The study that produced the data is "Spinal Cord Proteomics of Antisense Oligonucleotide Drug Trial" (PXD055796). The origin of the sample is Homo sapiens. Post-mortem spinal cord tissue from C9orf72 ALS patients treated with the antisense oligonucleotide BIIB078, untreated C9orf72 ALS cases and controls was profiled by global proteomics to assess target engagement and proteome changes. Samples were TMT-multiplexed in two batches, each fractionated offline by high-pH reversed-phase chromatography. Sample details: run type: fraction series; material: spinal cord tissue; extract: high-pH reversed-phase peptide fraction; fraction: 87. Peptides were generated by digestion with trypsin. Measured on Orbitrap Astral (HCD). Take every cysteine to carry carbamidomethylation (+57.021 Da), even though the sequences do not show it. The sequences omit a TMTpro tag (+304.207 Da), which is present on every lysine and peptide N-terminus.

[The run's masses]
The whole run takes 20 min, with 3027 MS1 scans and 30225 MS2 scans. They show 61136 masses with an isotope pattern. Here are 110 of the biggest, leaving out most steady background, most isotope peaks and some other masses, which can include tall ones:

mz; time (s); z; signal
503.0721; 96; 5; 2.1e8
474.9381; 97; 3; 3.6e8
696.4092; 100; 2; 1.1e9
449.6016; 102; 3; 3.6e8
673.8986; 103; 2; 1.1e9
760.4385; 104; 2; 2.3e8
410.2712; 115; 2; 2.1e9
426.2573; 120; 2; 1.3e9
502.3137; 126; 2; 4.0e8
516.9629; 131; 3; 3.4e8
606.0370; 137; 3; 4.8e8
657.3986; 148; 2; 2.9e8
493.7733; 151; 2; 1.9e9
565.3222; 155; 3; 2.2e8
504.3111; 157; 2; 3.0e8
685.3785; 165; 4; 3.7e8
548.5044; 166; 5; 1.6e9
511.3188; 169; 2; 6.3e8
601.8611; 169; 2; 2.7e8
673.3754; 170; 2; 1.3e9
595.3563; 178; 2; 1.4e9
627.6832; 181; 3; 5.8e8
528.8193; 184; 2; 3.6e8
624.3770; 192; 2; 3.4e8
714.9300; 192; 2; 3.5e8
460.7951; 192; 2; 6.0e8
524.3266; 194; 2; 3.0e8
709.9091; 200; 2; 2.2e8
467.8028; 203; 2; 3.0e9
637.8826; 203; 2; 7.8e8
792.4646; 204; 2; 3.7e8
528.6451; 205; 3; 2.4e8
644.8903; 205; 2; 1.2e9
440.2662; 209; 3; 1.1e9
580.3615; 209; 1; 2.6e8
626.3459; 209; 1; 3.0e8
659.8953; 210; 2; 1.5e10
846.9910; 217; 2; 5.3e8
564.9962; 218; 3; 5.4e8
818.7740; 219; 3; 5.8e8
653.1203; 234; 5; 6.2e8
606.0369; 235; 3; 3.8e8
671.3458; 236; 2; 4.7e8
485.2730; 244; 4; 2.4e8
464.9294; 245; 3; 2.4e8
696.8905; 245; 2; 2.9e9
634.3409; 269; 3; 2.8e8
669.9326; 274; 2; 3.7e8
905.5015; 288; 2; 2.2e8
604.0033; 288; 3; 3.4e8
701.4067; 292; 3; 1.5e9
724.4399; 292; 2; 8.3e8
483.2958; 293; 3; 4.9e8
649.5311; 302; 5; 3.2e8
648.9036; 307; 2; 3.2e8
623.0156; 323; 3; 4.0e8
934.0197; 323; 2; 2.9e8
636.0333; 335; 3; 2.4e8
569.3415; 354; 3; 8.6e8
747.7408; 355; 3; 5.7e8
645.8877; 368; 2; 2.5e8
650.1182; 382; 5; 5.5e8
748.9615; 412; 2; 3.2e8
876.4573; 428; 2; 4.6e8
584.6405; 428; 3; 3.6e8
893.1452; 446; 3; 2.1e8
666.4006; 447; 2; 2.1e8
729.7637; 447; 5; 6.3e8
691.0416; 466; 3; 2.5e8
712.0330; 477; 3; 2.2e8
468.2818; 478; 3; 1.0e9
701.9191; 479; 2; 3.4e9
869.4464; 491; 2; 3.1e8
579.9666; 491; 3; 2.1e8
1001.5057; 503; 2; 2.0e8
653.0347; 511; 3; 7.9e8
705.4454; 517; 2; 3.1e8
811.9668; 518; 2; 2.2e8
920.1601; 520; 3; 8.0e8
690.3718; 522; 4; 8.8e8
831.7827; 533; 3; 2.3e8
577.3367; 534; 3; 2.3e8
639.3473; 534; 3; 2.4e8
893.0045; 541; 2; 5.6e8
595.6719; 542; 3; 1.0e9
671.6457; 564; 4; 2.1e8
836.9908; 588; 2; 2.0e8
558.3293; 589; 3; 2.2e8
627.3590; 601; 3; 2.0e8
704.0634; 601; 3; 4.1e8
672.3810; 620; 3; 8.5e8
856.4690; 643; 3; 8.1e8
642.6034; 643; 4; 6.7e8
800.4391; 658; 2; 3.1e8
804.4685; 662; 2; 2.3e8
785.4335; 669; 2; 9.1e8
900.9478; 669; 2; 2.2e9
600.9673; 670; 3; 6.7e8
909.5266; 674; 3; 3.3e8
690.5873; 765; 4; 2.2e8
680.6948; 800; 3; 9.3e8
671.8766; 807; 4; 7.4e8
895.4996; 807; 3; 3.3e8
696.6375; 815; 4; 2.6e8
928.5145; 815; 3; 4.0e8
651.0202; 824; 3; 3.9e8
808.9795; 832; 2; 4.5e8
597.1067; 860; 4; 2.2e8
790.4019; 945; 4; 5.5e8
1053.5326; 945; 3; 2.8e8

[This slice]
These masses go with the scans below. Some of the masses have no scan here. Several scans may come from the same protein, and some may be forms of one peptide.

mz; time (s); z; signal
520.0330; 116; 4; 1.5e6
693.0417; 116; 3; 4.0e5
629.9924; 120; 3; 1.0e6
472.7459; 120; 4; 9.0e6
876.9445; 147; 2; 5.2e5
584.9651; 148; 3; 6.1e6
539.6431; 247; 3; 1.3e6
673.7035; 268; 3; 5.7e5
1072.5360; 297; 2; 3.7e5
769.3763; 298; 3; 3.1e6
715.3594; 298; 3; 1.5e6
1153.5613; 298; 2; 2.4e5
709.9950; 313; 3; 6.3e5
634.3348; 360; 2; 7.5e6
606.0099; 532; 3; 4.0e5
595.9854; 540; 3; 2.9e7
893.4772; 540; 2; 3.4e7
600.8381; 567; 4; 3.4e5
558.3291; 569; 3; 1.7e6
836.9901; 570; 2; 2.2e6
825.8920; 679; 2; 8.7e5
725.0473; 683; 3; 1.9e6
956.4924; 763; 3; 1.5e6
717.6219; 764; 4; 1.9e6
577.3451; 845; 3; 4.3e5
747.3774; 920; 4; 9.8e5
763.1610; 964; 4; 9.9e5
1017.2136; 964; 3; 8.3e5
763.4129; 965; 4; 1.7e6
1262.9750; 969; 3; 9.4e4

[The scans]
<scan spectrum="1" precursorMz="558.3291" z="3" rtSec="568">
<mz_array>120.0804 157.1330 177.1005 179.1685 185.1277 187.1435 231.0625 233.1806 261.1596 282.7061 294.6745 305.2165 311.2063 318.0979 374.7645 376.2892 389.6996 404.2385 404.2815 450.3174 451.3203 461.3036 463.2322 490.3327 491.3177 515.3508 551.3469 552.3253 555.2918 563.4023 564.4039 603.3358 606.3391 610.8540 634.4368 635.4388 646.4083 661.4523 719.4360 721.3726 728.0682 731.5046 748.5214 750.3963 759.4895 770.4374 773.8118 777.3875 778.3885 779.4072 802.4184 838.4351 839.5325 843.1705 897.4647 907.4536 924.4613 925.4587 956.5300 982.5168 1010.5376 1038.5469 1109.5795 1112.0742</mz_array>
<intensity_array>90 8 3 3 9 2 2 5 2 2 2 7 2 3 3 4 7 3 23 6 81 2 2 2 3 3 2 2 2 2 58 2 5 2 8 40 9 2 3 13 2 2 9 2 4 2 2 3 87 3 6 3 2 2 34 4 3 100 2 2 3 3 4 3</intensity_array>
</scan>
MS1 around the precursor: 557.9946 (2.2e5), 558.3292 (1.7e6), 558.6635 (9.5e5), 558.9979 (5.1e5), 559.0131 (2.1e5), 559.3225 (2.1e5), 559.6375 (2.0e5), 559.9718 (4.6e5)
Annotation:
y1: 451.3203
y2: 564.4039
y2++: 282.7061
y3: 635.4388
y4: 748.5214
y4++: 374.7645
b1: 404.2815
b2: 491.3177
b3: 606.3391
b4: 721.3726
b5: 778.3885
b6: 925.4587
b7: 1038.5469
b8: 1109.5795
y4-NH3: 731.5046
b6-H2O: 907.4536
a1: 376.2892
a5: 750.3963
a6: 897.4647
prec-H2O+++: 552.3253
internal-IA-CO: 157.1330
internal-IA: 185.1277
internal-DD: 231.0625
internal-FI: 261.1596
imm. F: 120.0804
intact tag: 305.2165
Plausible peptides:
1. VSDDGFIAIK: 0.99

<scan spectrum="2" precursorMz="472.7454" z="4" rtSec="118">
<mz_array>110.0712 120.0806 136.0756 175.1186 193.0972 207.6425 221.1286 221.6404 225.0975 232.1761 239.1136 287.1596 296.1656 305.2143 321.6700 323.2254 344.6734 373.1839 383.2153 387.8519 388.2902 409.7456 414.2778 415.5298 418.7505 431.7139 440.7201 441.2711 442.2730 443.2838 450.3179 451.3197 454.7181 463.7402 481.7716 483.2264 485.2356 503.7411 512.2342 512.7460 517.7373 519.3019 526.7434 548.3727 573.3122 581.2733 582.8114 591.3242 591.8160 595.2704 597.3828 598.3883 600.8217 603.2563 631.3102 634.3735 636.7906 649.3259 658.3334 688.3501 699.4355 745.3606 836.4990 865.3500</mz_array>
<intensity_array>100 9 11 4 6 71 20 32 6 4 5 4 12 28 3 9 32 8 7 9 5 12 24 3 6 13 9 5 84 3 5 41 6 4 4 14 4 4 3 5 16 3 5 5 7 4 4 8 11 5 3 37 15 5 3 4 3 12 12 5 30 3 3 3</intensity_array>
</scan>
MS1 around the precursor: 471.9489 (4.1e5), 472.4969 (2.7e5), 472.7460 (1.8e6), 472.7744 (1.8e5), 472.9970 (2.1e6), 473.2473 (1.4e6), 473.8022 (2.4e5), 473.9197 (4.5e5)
Annotation:
y1: 451.3197
y2: 598.3883
y3: 699.4355
y4: 836.4990
y4++: 418.7505
y8++: 600.8217
y9++: 658.3334
b1: 442.2730
b1++: 221.6404
b2: 573.3122
b2++: 287.1596
b3++: 344.6734
b4: 745.3606
b4++: 373.1839
b5++: 454.7181
b6++: 483.2264
b7++: 526.7434
b8++: 595.2704
y4-H2O++: 409.7456
y6-H2O++: 481.7716
y8-H2O++: 591.8160
y9-H2O++: 649.3259
b7-H2O++: 517.7373
b9-H2O++: 636.7906
a1: 414.2778
internal-SH: 225.0975
internal-HT: 239.1136
imm. H: 110.0712
imm. F: 120.0806
imm. Y: 136.0756
intact tag: 305.2143
Plausible peptides:
1. HMN[+0.9840]GYGSHTFK: 0.99

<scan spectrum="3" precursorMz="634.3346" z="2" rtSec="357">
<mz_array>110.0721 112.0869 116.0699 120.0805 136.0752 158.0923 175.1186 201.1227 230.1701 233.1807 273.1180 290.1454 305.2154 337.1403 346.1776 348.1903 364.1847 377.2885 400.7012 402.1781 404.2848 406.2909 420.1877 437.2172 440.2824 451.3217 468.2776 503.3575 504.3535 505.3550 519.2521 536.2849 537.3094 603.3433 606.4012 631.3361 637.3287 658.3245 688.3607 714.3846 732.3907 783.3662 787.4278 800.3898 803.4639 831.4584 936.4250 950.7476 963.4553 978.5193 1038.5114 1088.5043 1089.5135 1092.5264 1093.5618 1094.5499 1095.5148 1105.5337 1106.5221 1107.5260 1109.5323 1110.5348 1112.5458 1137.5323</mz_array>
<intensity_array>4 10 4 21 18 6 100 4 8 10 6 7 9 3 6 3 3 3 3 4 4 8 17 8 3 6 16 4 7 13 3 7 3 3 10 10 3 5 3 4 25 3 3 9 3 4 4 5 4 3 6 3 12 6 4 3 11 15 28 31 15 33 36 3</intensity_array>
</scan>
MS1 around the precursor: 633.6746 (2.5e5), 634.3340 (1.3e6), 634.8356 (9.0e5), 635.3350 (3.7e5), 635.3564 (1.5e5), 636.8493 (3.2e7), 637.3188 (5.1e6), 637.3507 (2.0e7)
Annotation:
y1: 175.1186
y2: 290.1454
y3: 437.2172
y4: 536.2849
y5: 637.3287
y6: 800.3898
y6++: 400.7012
b1: 468.2776
b2: 631.3361
b3: 732.3907
b4: 831.4584
b5: 978.5193
b6: 1093.5618
y1-NH3: 158.0923
y2-NH3: 273.1180
y3-NH3: 420.1877
y4-NH3: 519.2521
y6-NH3: 783.3662
b3-H2O: 714.3846
a1: 440.2824
a2: 603.3433
a4: 803.4639
internal-TV: 201.1227
internal-YTV-H2O: 346.1776
internal-TVF: 348.1903
internal-YTV: 364.1847
imm. R-NH3: 112.0869
imm. F: 120.0805
imm. Y: 136.0752
intact tag: 305.2154
Plausible peptides:
1. YYTVFDR: 0.99

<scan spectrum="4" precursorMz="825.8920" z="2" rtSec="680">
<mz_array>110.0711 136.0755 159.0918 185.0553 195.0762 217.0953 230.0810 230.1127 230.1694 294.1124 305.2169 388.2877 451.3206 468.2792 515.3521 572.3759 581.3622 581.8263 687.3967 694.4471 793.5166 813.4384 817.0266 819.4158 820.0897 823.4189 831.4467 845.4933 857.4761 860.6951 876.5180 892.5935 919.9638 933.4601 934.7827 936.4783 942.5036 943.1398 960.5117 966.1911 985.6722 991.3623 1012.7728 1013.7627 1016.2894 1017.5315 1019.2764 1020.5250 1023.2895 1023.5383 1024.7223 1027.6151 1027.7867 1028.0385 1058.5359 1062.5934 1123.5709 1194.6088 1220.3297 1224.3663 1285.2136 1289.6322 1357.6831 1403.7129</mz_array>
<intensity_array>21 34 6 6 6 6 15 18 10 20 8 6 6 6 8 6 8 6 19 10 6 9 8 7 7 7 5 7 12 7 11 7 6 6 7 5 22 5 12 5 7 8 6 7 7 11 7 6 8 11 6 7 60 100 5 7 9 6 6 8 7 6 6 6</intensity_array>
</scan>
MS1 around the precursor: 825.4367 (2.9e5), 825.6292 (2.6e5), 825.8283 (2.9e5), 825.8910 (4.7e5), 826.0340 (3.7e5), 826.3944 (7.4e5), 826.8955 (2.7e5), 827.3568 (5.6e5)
Annotation:
y2: 294.1124
b2: 515.3521
b3: 572.3759
b4: 687.3967
b6: 960.5117
b7: 1123.5709
b8: 1194.6088
b9: 1357.6831
y2-CH4SO: 230.1127
b6-H2O: 942.5036
imm. Y: 136.0755
imm. W: 159.0918
intact tag: 305.2169
Plausible peptides:
1. PLGDWSYAYM[+15.9949]Q: 0.99

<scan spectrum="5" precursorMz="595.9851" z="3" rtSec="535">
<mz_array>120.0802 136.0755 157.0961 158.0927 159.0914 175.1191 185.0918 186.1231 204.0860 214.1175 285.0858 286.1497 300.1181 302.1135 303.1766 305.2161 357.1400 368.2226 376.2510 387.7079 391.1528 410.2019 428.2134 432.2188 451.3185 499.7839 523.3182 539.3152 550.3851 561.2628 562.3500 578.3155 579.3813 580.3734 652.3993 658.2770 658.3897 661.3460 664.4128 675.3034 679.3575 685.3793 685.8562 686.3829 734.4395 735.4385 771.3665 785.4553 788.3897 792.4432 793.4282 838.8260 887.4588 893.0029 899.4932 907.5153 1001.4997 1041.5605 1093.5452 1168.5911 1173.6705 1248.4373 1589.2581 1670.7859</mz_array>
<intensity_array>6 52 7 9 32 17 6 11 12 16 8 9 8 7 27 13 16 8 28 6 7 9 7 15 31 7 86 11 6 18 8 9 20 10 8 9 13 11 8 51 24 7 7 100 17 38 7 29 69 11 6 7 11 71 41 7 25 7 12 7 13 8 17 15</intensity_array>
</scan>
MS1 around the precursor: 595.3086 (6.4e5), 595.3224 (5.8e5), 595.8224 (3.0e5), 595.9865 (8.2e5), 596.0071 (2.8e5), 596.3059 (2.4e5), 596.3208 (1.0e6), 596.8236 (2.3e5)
Annotation:
y1: 175.1191
y2: 303.1766
y3: 432.2188
y4: 561.2628
y5: 675.3034
y6: 788.3897
y7: 887.4588
y8: 1001.4997
b1: 376.2510
b2: 523.3182
b3: 686.3829
b4: 785.4553
b5: 899.4932
y1-NH3: 158.0927
y2-NH3: 286.1497
y5-NH3: 658.2770
y6-NH3: 771.3665
a3: 658.3897
internal-VN-CO: 186.1231
internal-VN: 214.1175
imm. F: 120.0802
imm. Y: 136.0755
intact tag: 305.2161
Plausible peptides:
1. AFYVNVLNEEQR: 0.99

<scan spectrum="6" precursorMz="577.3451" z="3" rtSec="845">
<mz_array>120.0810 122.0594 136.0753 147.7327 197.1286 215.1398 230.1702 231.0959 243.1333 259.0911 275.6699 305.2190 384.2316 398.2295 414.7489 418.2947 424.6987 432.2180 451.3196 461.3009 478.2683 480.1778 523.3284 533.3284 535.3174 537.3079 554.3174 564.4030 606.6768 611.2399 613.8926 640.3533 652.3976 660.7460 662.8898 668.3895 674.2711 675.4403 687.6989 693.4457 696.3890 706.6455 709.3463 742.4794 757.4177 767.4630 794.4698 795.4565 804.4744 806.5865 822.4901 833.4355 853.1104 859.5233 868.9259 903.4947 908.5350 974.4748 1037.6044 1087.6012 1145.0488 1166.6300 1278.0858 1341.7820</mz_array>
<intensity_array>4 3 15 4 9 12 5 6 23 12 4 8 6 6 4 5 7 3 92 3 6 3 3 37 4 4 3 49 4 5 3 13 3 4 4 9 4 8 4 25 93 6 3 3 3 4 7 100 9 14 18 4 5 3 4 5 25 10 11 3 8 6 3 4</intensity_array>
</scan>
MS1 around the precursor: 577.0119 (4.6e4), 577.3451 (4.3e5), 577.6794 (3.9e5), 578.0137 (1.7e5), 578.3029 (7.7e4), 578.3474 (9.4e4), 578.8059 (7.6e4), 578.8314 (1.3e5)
Annotation:
y1: 451.3196
y2: 564.4030
y3: 693.4457
y4: 822.4901
b1: 418.2947
b2: 533.3284
b3: 696.3890
b4: 795.4565
b5: 908.5350
b7: 1166.6300
y3-H2O: 675.4403
y4-H2O: 804.4744
a3: 668.3895
a4: 767.4630
internal-LE-CO: 215.1398
internal-EE-CO: 231.0959
internal-LE: 243.1333
internal-EE: 259.0911
imm. Y: 136.0753
Plausible peptides:
1. LDYVLEELK: 0.99

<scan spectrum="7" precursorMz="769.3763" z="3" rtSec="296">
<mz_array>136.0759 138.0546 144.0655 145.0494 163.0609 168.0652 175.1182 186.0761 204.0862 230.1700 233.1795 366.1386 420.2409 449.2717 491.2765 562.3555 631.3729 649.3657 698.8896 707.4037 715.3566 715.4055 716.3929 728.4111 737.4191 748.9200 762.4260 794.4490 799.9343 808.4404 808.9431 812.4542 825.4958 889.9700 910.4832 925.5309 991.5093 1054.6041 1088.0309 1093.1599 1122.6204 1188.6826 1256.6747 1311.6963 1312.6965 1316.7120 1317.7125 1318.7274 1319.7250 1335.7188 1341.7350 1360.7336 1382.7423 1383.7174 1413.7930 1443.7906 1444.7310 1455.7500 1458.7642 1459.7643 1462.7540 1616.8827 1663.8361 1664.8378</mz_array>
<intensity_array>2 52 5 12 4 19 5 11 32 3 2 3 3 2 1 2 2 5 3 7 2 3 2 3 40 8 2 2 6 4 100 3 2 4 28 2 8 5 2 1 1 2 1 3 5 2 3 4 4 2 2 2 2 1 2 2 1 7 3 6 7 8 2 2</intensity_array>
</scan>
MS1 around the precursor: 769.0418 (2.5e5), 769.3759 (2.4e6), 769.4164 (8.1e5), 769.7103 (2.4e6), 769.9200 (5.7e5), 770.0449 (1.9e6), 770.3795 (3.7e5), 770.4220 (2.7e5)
Annotation:
y1: 175.1182
b2: 449.2717
b3: 562.3555
b5: 812.4542
b6: 925.5309
b4-H2O: 631.3729
b5-H2O: 794.4490
HexNAc fragment: 138.0546
HexNAc fragment: 144.0655
HexNAc-2H2O: 168.0652
HexNAc-H2O: 186.0761
HexNAc: 204.0862
HexHexNAc: 366.1386
Y0++: 707.4037
Y4+++: 715.3566
Y1++: 808.9431
Y2++: 910.4832
Y3++: 991.5093
Y0: 1413.7930
Y1: 1616.8827
imm. Y: 136.0759
Plausible peptides:
1. GSLSYLN[+892.3172]VTR: 0.90

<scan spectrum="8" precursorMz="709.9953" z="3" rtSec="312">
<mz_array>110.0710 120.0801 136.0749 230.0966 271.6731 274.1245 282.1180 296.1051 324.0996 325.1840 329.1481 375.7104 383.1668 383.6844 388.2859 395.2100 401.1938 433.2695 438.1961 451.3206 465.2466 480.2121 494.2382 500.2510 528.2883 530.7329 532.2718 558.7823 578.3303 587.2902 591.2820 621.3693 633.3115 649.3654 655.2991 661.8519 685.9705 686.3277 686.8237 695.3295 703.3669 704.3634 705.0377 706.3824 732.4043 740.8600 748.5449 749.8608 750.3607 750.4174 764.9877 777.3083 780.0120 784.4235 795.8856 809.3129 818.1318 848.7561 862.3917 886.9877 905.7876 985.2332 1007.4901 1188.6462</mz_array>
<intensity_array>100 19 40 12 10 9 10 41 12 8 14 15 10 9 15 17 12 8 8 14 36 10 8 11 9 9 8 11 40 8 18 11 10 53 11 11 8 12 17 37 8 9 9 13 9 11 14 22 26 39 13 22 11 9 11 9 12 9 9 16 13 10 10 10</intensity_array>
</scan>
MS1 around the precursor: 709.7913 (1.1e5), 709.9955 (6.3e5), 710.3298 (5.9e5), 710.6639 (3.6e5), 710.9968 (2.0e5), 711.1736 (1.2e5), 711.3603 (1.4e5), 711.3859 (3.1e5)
Annotation:
y2: 329.1481
b1: 465.2466
b2: 578.3303
b3: 649.3654
b4: 750.4174
b6: 1007.4901
b10++: 695.3295
b4-H2O: 732.4043
b10-H2O++: 686.3277
a3: 621.3693
internal-SGH: 282.1180
internal-CY-CO: 296.1051
internal-CY: 324.0996
internal-HTSG: 383.1668
imm. H: 110.0710
imm. F: 120.0801
imm. Y: 136.0749
b10-H2O++ isotope: 686.8237
Plausible peptides:
1. CLATPCHTSGHICYF: 0.99

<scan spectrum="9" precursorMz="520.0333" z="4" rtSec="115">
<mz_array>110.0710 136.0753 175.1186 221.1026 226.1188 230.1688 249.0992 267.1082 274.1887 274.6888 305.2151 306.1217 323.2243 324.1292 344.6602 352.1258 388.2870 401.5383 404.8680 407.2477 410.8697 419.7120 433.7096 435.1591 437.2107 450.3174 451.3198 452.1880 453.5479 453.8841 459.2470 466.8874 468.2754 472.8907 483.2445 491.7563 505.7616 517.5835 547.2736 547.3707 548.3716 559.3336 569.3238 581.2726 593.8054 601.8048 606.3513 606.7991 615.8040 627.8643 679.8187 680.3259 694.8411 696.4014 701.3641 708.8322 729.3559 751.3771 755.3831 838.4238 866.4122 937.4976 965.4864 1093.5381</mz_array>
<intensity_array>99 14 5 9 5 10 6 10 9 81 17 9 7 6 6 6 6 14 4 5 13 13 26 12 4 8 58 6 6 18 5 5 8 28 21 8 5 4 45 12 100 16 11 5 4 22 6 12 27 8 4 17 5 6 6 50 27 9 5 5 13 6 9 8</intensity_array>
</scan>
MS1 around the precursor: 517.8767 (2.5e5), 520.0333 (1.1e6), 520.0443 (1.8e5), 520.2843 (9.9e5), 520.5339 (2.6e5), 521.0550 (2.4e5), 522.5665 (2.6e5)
Annotation:
y1: 451.3198
y2: 548.3716
y2++: 274.6888
y8++: 606.3513
b1: 468.2754
b2: 569.3238
b3: 729.3559
b4: 866.4122
b4++: 433.7096
b5: 965.4864
b5++: 483.2445
b6: 1093.5381
b6++: 547.2736
b7++: 615.8040
b7+++: 410.8697
b8++: 680.3259
b8+++: 453.8841
b9++: 708.8322
b9+++: 472.8907
b7-H2O++: 606.7991
a3: 701.3641
internal-HE-H2O: 249.0992
internal-HE: 267.1082
internal-HEG: 324.1292
internal-HEGL: 437.2107
internal-QHEG: 452.1880
imm. H: 110.0710
imm. Y: 136.0753
intact tag: 305.2151
Plausible peptides:
1. YTCHVQHEGLPK: 0.99

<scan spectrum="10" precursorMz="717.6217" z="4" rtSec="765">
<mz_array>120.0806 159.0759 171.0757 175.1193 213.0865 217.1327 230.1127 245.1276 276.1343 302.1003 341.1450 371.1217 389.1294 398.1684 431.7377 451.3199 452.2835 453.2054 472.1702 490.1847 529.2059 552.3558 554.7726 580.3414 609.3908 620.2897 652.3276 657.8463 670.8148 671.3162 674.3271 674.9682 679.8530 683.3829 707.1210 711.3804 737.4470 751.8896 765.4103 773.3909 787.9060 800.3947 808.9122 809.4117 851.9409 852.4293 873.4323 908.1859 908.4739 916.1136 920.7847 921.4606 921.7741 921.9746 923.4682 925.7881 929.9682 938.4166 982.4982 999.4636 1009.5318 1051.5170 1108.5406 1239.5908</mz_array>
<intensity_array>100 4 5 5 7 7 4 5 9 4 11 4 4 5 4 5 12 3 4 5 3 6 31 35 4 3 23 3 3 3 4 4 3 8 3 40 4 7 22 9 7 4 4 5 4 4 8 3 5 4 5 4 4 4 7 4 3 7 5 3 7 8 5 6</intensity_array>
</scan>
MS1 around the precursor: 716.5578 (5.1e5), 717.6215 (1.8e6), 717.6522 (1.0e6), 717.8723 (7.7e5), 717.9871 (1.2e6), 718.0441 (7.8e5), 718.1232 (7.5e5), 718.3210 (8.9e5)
Annotation:
y1: 175.1193
y5: 674.3271
y13++: 773.3909
y14++: 808.9122
y15++: 873.4323
y16++: 929.9682
b3: 652.3276
b4: 765.4103
b6: 1009.5318
y8-NH3: 999.4636
y14-NH3++: 800.3947
y16-NH3++: 921.4606
imm. F: 120.0806
y14++ isotope: 809.4117
Plausible peptides:
1. TMDLPFLEASTLR[+0.9840]AGERPELCR: 0.25

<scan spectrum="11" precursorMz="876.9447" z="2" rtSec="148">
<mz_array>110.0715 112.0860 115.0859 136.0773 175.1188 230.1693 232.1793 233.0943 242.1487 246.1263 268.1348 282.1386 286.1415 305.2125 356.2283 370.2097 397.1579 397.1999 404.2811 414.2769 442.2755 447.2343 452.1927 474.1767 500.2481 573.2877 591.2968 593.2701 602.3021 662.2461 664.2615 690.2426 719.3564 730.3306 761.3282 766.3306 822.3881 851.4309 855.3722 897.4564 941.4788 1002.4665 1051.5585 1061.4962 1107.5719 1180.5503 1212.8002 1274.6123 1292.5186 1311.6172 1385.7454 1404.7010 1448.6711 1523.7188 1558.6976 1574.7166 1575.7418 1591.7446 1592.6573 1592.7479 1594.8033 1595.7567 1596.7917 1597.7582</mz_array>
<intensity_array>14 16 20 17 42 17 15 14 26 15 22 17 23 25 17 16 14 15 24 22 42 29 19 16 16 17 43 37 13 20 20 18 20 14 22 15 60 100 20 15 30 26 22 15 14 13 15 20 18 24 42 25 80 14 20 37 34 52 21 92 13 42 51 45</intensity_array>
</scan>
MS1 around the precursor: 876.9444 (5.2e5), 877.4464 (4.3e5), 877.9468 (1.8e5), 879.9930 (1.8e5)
Annotation:
y1: 175.1188
y5: 591.2968
y6: 719.3564
y11: 1311.6172
b1: 442.2755
b2: 602.3021
b4: 822.3881
y5-H2O: 573.2877
a1: 414.2769
imm. H: 110.0715
imm. R-NH3: 112.0860
imm. Y: 136.0773
intact tag: 305.2125
Plausible peptides:
1. HCGYVLQPSTMR: 0.99

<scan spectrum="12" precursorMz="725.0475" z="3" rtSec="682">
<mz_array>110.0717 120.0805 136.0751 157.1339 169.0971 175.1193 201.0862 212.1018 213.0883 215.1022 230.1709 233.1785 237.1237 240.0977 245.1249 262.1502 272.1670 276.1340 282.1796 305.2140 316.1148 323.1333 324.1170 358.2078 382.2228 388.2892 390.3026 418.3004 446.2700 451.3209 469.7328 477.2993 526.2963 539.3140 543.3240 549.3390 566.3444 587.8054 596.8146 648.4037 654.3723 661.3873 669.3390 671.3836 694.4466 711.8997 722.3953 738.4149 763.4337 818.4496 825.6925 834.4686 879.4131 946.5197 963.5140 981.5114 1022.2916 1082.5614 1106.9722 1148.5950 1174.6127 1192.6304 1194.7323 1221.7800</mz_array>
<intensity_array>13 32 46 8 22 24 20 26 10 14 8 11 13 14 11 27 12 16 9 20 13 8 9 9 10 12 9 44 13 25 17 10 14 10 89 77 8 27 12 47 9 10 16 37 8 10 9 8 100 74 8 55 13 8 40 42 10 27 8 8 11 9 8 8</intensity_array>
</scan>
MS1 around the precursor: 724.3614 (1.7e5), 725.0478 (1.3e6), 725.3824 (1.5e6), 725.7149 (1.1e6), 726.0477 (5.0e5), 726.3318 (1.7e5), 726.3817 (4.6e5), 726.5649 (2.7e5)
Annotation:
y1: 175.1193
y2: 262.1502
y4: 446.2700
y5: 543.3240
y5++: 272.1670
y6: 671.3836
y7: 818.4496
y8: 981.5114
y9: 1082.5614
b1: 418.3004
b2: 549.3390
b3: 648.4037
b4: 763.4337
b5: 834.4686
b6: 963.5140
b8: 1192.6304
y2-NH3: 245.1249
y3-NH3: 358.2078
y5-NH3: 526.2963
y10-H2O++: 596.8146
b8-H2O: 1174.6127
a1: 390.3026
internal-PA: 169.0971
internal-AE: 201.0862
internal-VD: 215.1022
internal-FQ: 276.1340
internal-PAI: 282.1796
internal-DAE: 316.1148
imm. F: 120.0805
imm. Y: 136.0751
intact tag: 305.2140
Plausible peptides:
1. LMVDAEQTYFQPAISR: 0.99

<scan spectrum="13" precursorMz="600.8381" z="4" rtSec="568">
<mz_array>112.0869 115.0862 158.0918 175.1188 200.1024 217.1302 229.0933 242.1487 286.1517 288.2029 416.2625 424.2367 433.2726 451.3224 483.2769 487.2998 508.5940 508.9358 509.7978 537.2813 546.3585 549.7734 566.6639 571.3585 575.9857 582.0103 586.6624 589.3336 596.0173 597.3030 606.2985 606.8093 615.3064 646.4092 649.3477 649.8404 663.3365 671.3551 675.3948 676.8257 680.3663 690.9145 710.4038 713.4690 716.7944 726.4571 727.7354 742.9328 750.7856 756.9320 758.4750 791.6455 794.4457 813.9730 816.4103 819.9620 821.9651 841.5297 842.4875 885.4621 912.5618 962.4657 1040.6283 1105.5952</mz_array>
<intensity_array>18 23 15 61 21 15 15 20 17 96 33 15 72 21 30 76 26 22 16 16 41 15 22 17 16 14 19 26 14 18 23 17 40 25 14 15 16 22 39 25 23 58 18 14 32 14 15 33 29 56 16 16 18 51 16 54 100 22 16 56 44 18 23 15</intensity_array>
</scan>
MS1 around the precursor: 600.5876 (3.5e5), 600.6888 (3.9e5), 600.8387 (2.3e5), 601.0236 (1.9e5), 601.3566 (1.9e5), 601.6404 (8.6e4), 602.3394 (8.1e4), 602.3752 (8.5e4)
Annotation:
y1: 175.1188
y3: 416.2625
y4: 487.2998
y6: 713.4690
y7: 841.5297
y8: 912.5618
y9: 1040.6283
b1: 433.2726
b2: 546.3585
b3: 675.3948
y1-NH3: 158.0918
y2-NH3: 286.1517
imm. R-NH3: 112.0869
Plausible peptides:
1. QLETQNNNLQAQILALQR at M+1: 0.99

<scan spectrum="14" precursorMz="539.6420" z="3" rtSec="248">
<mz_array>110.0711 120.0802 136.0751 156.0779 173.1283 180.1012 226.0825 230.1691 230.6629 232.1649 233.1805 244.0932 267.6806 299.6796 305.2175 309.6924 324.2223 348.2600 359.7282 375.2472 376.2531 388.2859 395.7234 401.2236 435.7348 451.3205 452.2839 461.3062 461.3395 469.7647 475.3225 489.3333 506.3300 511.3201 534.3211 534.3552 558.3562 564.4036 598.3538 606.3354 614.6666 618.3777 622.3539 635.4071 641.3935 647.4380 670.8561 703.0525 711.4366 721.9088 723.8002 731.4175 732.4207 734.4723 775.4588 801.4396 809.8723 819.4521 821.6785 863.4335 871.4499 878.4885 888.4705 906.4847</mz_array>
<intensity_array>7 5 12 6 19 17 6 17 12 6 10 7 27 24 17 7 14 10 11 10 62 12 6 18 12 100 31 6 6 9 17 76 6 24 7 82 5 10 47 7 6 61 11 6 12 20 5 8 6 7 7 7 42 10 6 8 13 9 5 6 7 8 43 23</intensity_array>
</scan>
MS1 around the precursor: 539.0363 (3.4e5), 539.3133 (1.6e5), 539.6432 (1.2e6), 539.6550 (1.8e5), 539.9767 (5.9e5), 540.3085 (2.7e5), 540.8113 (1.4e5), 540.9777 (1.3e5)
Annotation:
y1: 451.3205
y2: 598.3538
y2++: 299.6796
y3: 711.4366
b1: 376.2531
b2: 489.3333
b3: 618.3777
b4: 732.4207
b5: 819.4521
b6: 906.4847
y2-CH4SO: 534.3552
y2-CH4SO++: 267.6806
y3-CH4SO: 647.4380
y4-CH4SO: 734.4723
b5-H2O: 801.4396
b6-H2O: 888.4705
a1: 348.2600
a2: 461.3395
a6: 878.4885
internal-EN-H2O: 226.0825
internal-EN: 244.0932
Plausible peptides:
1. ALENSSLM[+15.9949]K: 0.99

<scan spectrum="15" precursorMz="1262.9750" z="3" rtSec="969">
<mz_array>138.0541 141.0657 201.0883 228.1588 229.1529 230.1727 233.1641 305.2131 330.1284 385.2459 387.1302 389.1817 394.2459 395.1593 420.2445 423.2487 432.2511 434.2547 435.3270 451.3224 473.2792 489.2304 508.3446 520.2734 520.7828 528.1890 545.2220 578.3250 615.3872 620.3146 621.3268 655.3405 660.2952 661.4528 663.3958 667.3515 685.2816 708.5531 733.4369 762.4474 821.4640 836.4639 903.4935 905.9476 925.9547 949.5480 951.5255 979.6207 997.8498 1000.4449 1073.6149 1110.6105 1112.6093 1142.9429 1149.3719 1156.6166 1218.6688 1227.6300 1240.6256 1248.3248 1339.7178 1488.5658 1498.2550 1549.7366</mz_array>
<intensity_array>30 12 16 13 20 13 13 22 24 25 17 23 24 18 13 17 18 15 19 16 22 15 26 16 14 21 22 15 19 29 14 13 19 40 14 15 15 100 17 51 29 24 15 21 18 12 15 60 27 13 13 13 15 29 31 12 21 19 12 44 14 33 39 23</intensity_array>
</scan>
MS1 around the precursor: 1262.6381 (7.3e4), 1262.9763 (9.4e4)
Annotation:
y1: 451.3224
y3: 663.3958
y5: 821.4640
b3: 615.3872
b7: 1110.6105
Plausible peptides:
1. NPVNYFAEVEQIAFDPSNMPPGIEASPDK at M+2: 0.30
2. EAPWCFTLDENFKSDLCDIPACGK at M+1: 0.15

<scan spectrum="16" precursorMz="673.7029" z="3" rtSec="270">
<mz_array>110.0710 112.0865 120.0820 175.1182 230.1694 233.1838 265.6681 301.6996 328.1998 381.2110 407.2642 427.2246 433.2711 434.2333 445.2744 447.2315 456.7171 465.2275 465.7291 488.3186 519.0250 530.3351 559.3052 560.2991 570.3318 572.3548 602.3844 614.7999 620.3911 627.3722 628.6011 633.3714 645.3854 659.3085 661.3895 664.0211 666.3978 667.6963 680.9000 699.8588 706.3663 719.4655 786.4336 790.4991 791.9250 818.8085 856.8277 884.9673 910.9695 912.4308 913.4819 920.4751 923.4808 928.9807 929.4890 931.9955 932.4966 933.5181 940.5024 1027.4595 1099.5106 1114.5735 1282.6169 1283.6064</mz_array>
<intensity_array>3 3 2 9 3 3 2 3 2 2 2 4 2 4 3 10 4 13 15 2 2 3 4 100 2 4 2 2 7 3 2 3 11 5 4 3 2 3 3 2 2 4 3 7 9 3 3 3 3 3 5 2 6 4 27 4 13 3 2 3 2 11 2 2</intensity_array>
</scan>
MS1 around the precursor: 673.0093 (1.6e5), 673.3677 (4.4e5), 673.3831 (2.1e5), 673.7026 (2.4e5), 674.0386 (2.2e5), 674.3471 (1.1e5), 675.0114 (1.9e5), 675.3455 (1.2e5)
Annotation: nothing assigned
Plausible peptides: unidentified

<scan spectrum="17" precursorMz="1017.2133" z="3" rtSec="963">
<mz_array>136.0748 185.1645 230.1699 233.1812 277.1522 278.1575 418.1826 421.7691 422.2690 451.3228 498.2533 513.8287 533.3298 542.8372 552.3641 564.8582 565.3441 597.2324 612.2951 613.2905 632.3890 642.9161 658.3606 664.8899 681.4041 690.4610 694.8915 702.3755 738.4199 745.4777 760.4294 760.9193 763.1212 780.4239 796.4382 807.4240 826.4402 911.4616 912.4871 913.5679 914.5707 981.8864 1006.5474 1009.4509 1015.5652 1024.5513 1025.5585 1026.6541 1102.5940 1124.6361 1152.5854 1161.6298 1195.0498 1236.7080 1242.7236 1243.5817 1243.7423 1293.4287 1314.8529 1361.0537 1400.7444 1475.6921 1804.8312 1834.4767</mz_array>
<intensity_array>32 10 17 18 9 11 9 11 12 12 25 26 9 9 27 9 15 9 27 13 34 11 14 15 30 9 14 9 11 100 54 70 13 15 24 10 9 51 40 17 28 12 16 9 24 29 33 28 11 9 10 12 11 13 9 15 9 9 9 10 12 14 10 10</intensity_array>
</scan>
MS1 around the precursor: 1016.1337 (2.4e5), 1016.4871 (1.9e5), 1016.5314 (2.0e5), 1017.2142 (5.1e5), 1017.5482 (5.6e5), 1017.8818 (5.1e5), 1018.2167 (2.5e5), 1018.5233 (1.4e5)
Annotation:
y1: 451.3228
y2: 552.3641
y3: 681.4041
y4: 796.4382
y5: 911.4616
y6: 1024.5513
y8: 1236.7080
b2: 533.3298
b3: 632.3890
b4: 745.4777
b6: 913.5679
b7: 1026.6541
b9: 1242.7236
y6-H2O: 1006.5474
internal-PALTD: 498.2533
internal-PALTDN: 612.2951
imm. Y: 136.0748
y6 isotope: 1025.5585
Plausible peptides:
1. VEVLPALTDNYMYLVIDDETK: 0.99

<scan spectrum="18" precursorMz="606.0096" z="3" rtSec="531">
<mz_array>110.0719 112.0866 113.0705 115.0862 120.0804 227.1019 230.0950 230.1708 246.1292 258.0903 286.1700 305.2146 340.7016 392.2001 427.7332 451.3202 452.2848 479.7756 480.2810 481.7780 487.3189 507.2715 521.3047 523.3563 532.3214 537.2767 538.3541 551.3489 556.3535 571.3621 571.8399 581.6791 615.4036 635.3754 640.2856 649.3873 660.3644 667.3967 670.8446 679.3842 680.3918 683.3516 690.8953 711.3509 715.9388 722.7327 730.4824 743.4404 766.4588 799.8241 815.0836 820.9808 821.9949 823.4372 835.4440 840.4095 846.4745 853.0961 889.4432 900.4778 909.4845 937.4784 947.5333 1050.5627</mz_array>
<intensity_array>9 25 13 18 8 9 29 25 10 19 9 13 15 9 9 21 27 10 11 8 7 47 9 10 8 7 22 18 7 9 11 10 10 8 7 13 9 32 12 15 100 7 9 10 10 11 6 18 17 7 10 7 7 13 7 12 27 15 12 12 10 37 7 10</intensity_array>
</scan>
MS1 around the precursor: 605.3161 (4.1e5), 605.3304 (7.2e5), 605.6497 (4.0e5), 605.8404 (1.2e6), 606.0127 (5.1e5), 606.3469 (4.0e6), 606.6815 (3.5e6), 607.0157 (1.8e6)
Annotation:
y1: 451.3202
y2: 538.3541
y3: 667.3967
y4: 766.4588
b1: 452.2848
b2: 551.3489
b3: 680.3918
b5: 937.4784
b6: 1050.5627
y3-H2O: 649.3873
a2: 523.3563
a5: 909.4845
imm. F: 120.0804
intact tag: 305.2146
Plausible peptides:
1. FVEPCIVESK: 0.99

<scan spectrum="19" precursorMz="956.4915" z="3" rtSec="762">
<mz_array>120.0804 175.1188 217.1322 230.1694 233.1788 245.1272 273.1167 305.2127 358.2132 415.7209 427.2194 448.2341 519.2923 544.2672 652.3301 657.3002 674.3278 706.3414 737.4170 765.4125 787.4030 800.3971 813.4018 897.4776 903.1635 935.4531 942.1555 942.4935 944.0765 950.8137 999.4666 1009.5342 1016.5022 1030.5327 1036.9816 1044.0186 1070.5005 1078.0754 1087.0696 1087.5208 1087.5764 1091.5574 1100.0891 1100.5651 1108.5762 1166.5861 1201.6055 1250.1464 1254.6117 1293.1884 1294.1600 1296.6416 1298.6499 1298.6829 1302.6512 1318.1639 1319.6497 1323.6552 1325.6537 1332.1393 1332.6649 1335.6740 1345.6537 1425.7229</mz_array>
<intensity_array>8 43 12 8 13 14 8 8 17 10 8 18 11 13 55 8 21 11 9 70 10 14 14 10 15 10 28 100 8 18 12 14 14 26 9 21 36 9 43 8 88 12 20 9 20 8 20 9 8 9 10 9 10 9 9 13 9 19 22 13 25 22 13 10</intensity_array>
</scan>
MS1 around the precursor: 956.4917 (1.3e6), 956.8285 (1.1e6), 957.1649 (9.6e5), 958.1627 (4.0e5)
Annotation:
y1: 175.1188
y3: 448.2341
y5: 674.3278
y6++: 415.7209
y8: 1016.5022
y9: 1087.5208
y9++: 544.2672
b3: 652.3301
b4: 765.4125
b6: 1009.5342
y5-NH3: 657.3002
y6-NH3: 813.4018
y8-NH3: 999.4666
y9-NH3: 1070.5005
b2-H2O: 519.2923
a4: 737.4170
internal-LPF: 358.2132
imm. F: 120.0804
intact tag: 305.2127
Plausible peptides:
1. TMDLPFLEASTLRAGERPELCR at M+1: 0.90

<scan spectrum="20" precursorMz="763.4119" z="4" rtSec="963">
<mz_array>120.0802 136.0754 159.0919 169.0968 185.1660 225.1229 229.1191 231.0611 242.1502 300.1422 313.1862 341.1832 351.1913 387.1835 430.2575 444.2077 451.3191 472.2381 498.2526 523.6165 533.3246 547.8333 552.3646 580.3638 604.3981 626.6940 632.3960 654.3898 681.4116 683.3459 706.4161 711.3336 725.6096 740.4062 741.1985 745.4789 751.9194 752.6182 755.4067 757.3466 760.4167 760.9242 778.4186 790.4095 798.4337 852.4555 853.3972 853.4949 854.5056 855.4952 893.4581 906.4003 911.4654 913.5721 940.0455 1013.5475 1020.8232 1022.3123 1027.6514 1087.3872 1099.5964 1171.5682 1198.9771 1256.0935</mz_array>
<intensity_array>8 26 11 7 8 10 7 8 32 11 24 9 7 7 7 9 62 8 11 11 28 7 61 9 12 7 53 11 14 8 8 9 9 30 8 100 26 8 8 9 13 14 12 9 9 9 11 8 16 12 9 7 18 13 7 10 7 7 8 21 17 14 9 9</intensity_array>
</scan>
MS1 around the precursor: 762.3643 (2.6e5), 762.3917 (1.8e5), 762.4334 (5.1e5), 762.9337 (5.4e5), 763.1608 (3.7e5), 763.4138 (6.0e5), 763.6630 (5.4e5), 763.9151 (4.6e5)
Annotation:
y1: 451.3191
y2: 552.3646
y3: 681.4116
y5: 911.4654
b2: 533.3246
b3: 632.3960
b4: 745.4789
b6: 913.5721
y4-H2O: 778.4186
y5-H2O: 893.4581
a3: 604.3981
internal-PA: 169.0968
internal-EV: 229.1191
internal-DD: 231.0611
internal-LTDN: 444.2077
internal-PALTD: 498.2526
imm. Y: 136.0754
Plausible peptides:
1. VEVLPALTDNYMYLVIDDETK at M+1: 0.90

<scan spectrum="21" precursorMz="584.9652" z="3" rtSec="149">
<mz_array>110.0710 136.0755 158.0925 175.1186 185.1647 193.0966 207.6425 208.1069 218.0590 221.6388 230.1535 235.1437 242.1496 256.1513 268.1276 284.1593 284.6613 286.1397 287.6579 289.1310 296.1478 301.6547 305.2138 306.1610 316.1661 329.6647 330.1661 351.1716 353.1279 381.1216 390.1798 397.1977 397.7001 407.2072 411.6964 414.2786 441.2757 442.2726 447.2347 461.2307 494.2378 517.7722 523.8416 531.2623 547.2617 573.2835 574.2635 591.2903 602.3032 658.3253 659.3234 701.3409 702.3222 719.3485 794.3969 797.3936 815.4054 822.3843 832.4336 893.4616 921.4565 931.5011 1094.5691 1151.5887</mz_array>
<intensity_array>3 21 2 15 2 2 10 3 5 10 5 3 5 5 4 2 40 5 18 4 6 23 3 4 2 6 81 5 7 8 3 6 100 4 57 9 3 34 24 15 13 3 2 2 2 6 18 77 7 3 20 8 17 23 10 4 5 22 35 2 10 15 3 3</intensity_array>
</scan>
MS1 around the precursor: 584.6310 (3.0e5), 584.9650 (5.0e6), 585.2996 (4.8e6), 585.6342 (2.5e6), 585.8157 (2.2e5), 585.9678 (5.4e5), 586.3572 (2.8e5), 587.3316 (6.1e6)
Same neutral mass as scan 11, in a different charge state and at about the same time. The peaks in common include scan 11's b1, b2, b4, y1, y5 and y6.
Annotation:
y1: 175.1186
y2: 306.1610
y3: 407.2072
y4: 494.2378
y5: 591.2903
y5++: 296.1478
y6: 719.3485
y7: 832.4336
y8: 931.5011
y9: 1094.5691
y10: 1151.5887
b1: 442.2726
b1++: 221.6388
b2: 602.3032
b2++: 301.6547
b3: 659.3234
b3++: 330.1661
b4: 822.3843
b4++: 411.6964
b5: 921.4565
b5++: 461.2307
b6++: 517.7722
y1-NH3: 158.0925
y2-NH3: 289.1310
y3-NH3: 390.1798
y5-H2O: 573.2835
y5-NH3: 574.2635
y6-H2O: 701.3409
y6-NH3: 702.3222
y6-H2O++: 351.1716
y7-NH3: 815.4054
a1: 414.2786
a4: 794.3969
a5: 893.4616
internal-CG: 218.0590
internal-LQ: 242.1496
internal-PST-H2O: 268.1276
internal-PST: 286.1397
internal-CGY: 381.1216
imm. H: 110.0710
imm. Y: 136.0755
intact tag: 305.2138
Plausible peptides:
1. HCGYVLQPSTMR: 0.99

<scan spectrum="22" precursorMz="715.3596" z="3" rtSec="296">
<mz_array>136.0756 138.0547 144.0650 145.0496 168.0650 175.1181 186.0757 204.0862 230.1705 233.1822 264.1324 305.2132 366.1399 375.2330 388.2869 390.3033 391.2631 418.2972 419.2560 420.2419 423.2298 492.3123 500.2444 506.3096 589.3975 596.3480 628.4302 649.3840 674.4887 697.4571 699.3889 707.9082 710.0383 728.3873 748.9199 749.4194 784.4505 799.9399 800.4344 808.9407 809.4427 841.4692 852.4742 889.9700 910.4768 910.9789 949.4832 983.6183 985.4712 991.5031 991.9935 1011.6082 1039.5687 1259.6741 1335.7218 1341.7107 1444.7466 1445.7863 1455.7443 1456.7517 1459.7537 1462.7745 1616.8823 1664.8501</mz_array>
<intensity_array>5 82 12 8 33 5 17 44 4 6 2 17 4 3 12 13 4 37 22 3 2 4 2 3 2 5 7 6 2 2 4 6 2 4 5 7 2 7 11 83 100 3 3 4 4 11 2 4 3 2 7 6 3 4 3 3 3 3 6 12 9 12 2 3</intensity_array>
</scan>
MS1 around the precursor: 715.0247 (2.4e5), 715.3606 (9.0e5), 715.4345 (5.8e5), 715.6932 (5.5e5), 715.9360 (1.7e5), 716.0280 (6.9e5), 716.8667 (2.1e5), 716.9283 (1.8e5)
Annotation:
y1: 175.1181
y3: 375.2330
b4: 649.3840
b7: 1039.5687
HexNAc fragment: 138.0547
HexNAc fragment: 144.0650
HexNAc-2H2O: 168.0650
HexNAc-H2O: 186.0757
HexNAc: 204.0862
HexHexNAc: 366.1399
Y1++: 808.9407
Y2++: 910.4768
Y3++: 991.5031
Y1: 1616.8823
imm. Y: 136.0756
intact tag: 305.2132
Y1++ isotope: 809.4427
Plausible peptides:
1. GSLSYLN[+730.2644]VTR: 0.90

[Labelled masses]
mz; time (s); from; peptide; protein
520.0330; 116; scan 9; YTCHVQHEGLPK; HLA-A (or a close relative)
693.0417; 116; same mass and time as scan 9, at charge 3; YTCHVQHEGLPK; HLA-A (or a close relative)
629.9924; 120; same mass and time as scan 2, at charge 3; HMN[+0.9840]GYGSHTFK; CAT
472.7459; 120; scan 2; HMN[+0.9840]GYGSHTFK; CAT
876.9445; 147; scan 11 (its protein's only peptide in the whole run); HCGYVLQPSTMR; PLCG1 (rests on one peptide)
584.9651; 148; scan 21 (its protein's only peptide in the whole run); HCGYVLQPSTMR; PLCG1 (rests on one peptide)
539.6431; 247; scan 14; ALENSSLM[+15.9949]K; PRODH
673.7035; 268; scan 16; not assigned; -
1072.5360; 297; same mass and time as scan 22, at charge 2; GSLSYLN[+730.2644]VTR; CTSD
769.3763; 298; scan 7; GSLSYLN[+892.3172]VTR; CTSD
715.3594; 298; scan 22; GSLSYLN[+730.2644]VTR; CTSD
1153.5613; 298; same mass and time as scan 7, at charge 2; GSLSYLN[+892.3172]VTR; CTSD
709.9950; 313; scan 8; CLATPCHTSGHICYF; HAGH
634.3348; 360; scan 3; YYTVFDR; CTSD
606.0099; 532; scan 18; FVEPCIVESK; ALDH4A1
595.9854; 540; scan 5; AFYVNVLNEEQR; CAT
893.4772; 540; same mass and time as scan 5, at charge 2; AFYVNVLNEEQR; CAT
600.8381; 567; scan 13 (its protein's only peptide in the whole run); QLETQNNNLQAQILALQR at M+1; CCDC88A (rests on one peptide)
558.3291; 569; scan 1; VSDDGFIAIK; PRODH
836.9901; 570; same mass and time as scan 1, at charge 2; VSDDGFIAIK; PRODH
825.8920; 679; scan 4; PLGDWSYAYM[+15.9949]Q; ALDH4A1
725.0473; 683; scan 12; LMVDAEQTYFQPAISR; PRODH
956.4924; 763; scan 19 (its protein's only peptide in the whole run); TMDLPFLEASTLRAGERPELCR at M+1; PLCG1 (rests on one peptide)
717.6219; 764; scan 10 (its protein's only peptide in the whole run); TMDLPFLEASTLR[+0.9840]AGERPELCR (only a guess); PLCG1, if the peptide is right (rests on one peptide)
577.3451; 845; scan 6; LDYVLEELK; PRODH
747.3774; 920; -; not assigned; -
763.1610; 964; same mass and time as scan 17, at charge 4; VEVLPALTDNYMYLVIDDETK; HAGH
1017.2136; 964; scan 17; VEVLPALTDNYMYLVIDDETK; HAGH
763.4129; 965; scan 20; VEVLPALTDNYMYLVIDDETK at M+1; HAGH
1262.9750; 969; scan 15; NPVNYFAEVEQIAFDPSNMPPGIEASPDK at M+2 (only a guess); CAT, if the peptide is right

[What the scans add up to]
- Scans 1, 6, 12 and 14: 4 peptides of Proline dehydrogenase 1, mitochondrial (PRODH, O43272). These scans cover residues 225-234, 377-392, 478-486 and 565-573 of its 600 residues.
- Scans 2 and 5: 2 peptides of Catalase (CAT, P04040). These scans cover residues 211-221 and 445-456 of its 527 residues. Scan 15 may belong here too.
- Scans 3, 7 and 22: 2 peptides of Cathepsin D (CTSD, P07339). These scans cover residues 257-266 and 393-399 of its 412 residues.
- Scans 4 and 18: 2 peptides of Delta-1-pyrroline-5-carboxylate dehydrogenase, mitochondrial (ALDH4A1, P30038). These scans cover residues 428-437 and 553-563 of its 563 residues.
- Scans 8, 17 and 20: 2 peptides of Hydroxyacylglutathione hydrolase, mitochondrial (HAGH, Q16775). These scans cover residues 51-71 and 152-166 of its 308 residues.
- Scans 11, 19 and 21: 2 peptides of 1-phosphatidylinositol 4,5-bisphosphate phosphodiesterase gamma-1 (PLCG1, P19174). These scans cover residues 227-248 and 1059-1070 of its 1290 residues. Scan 10 may belong here too.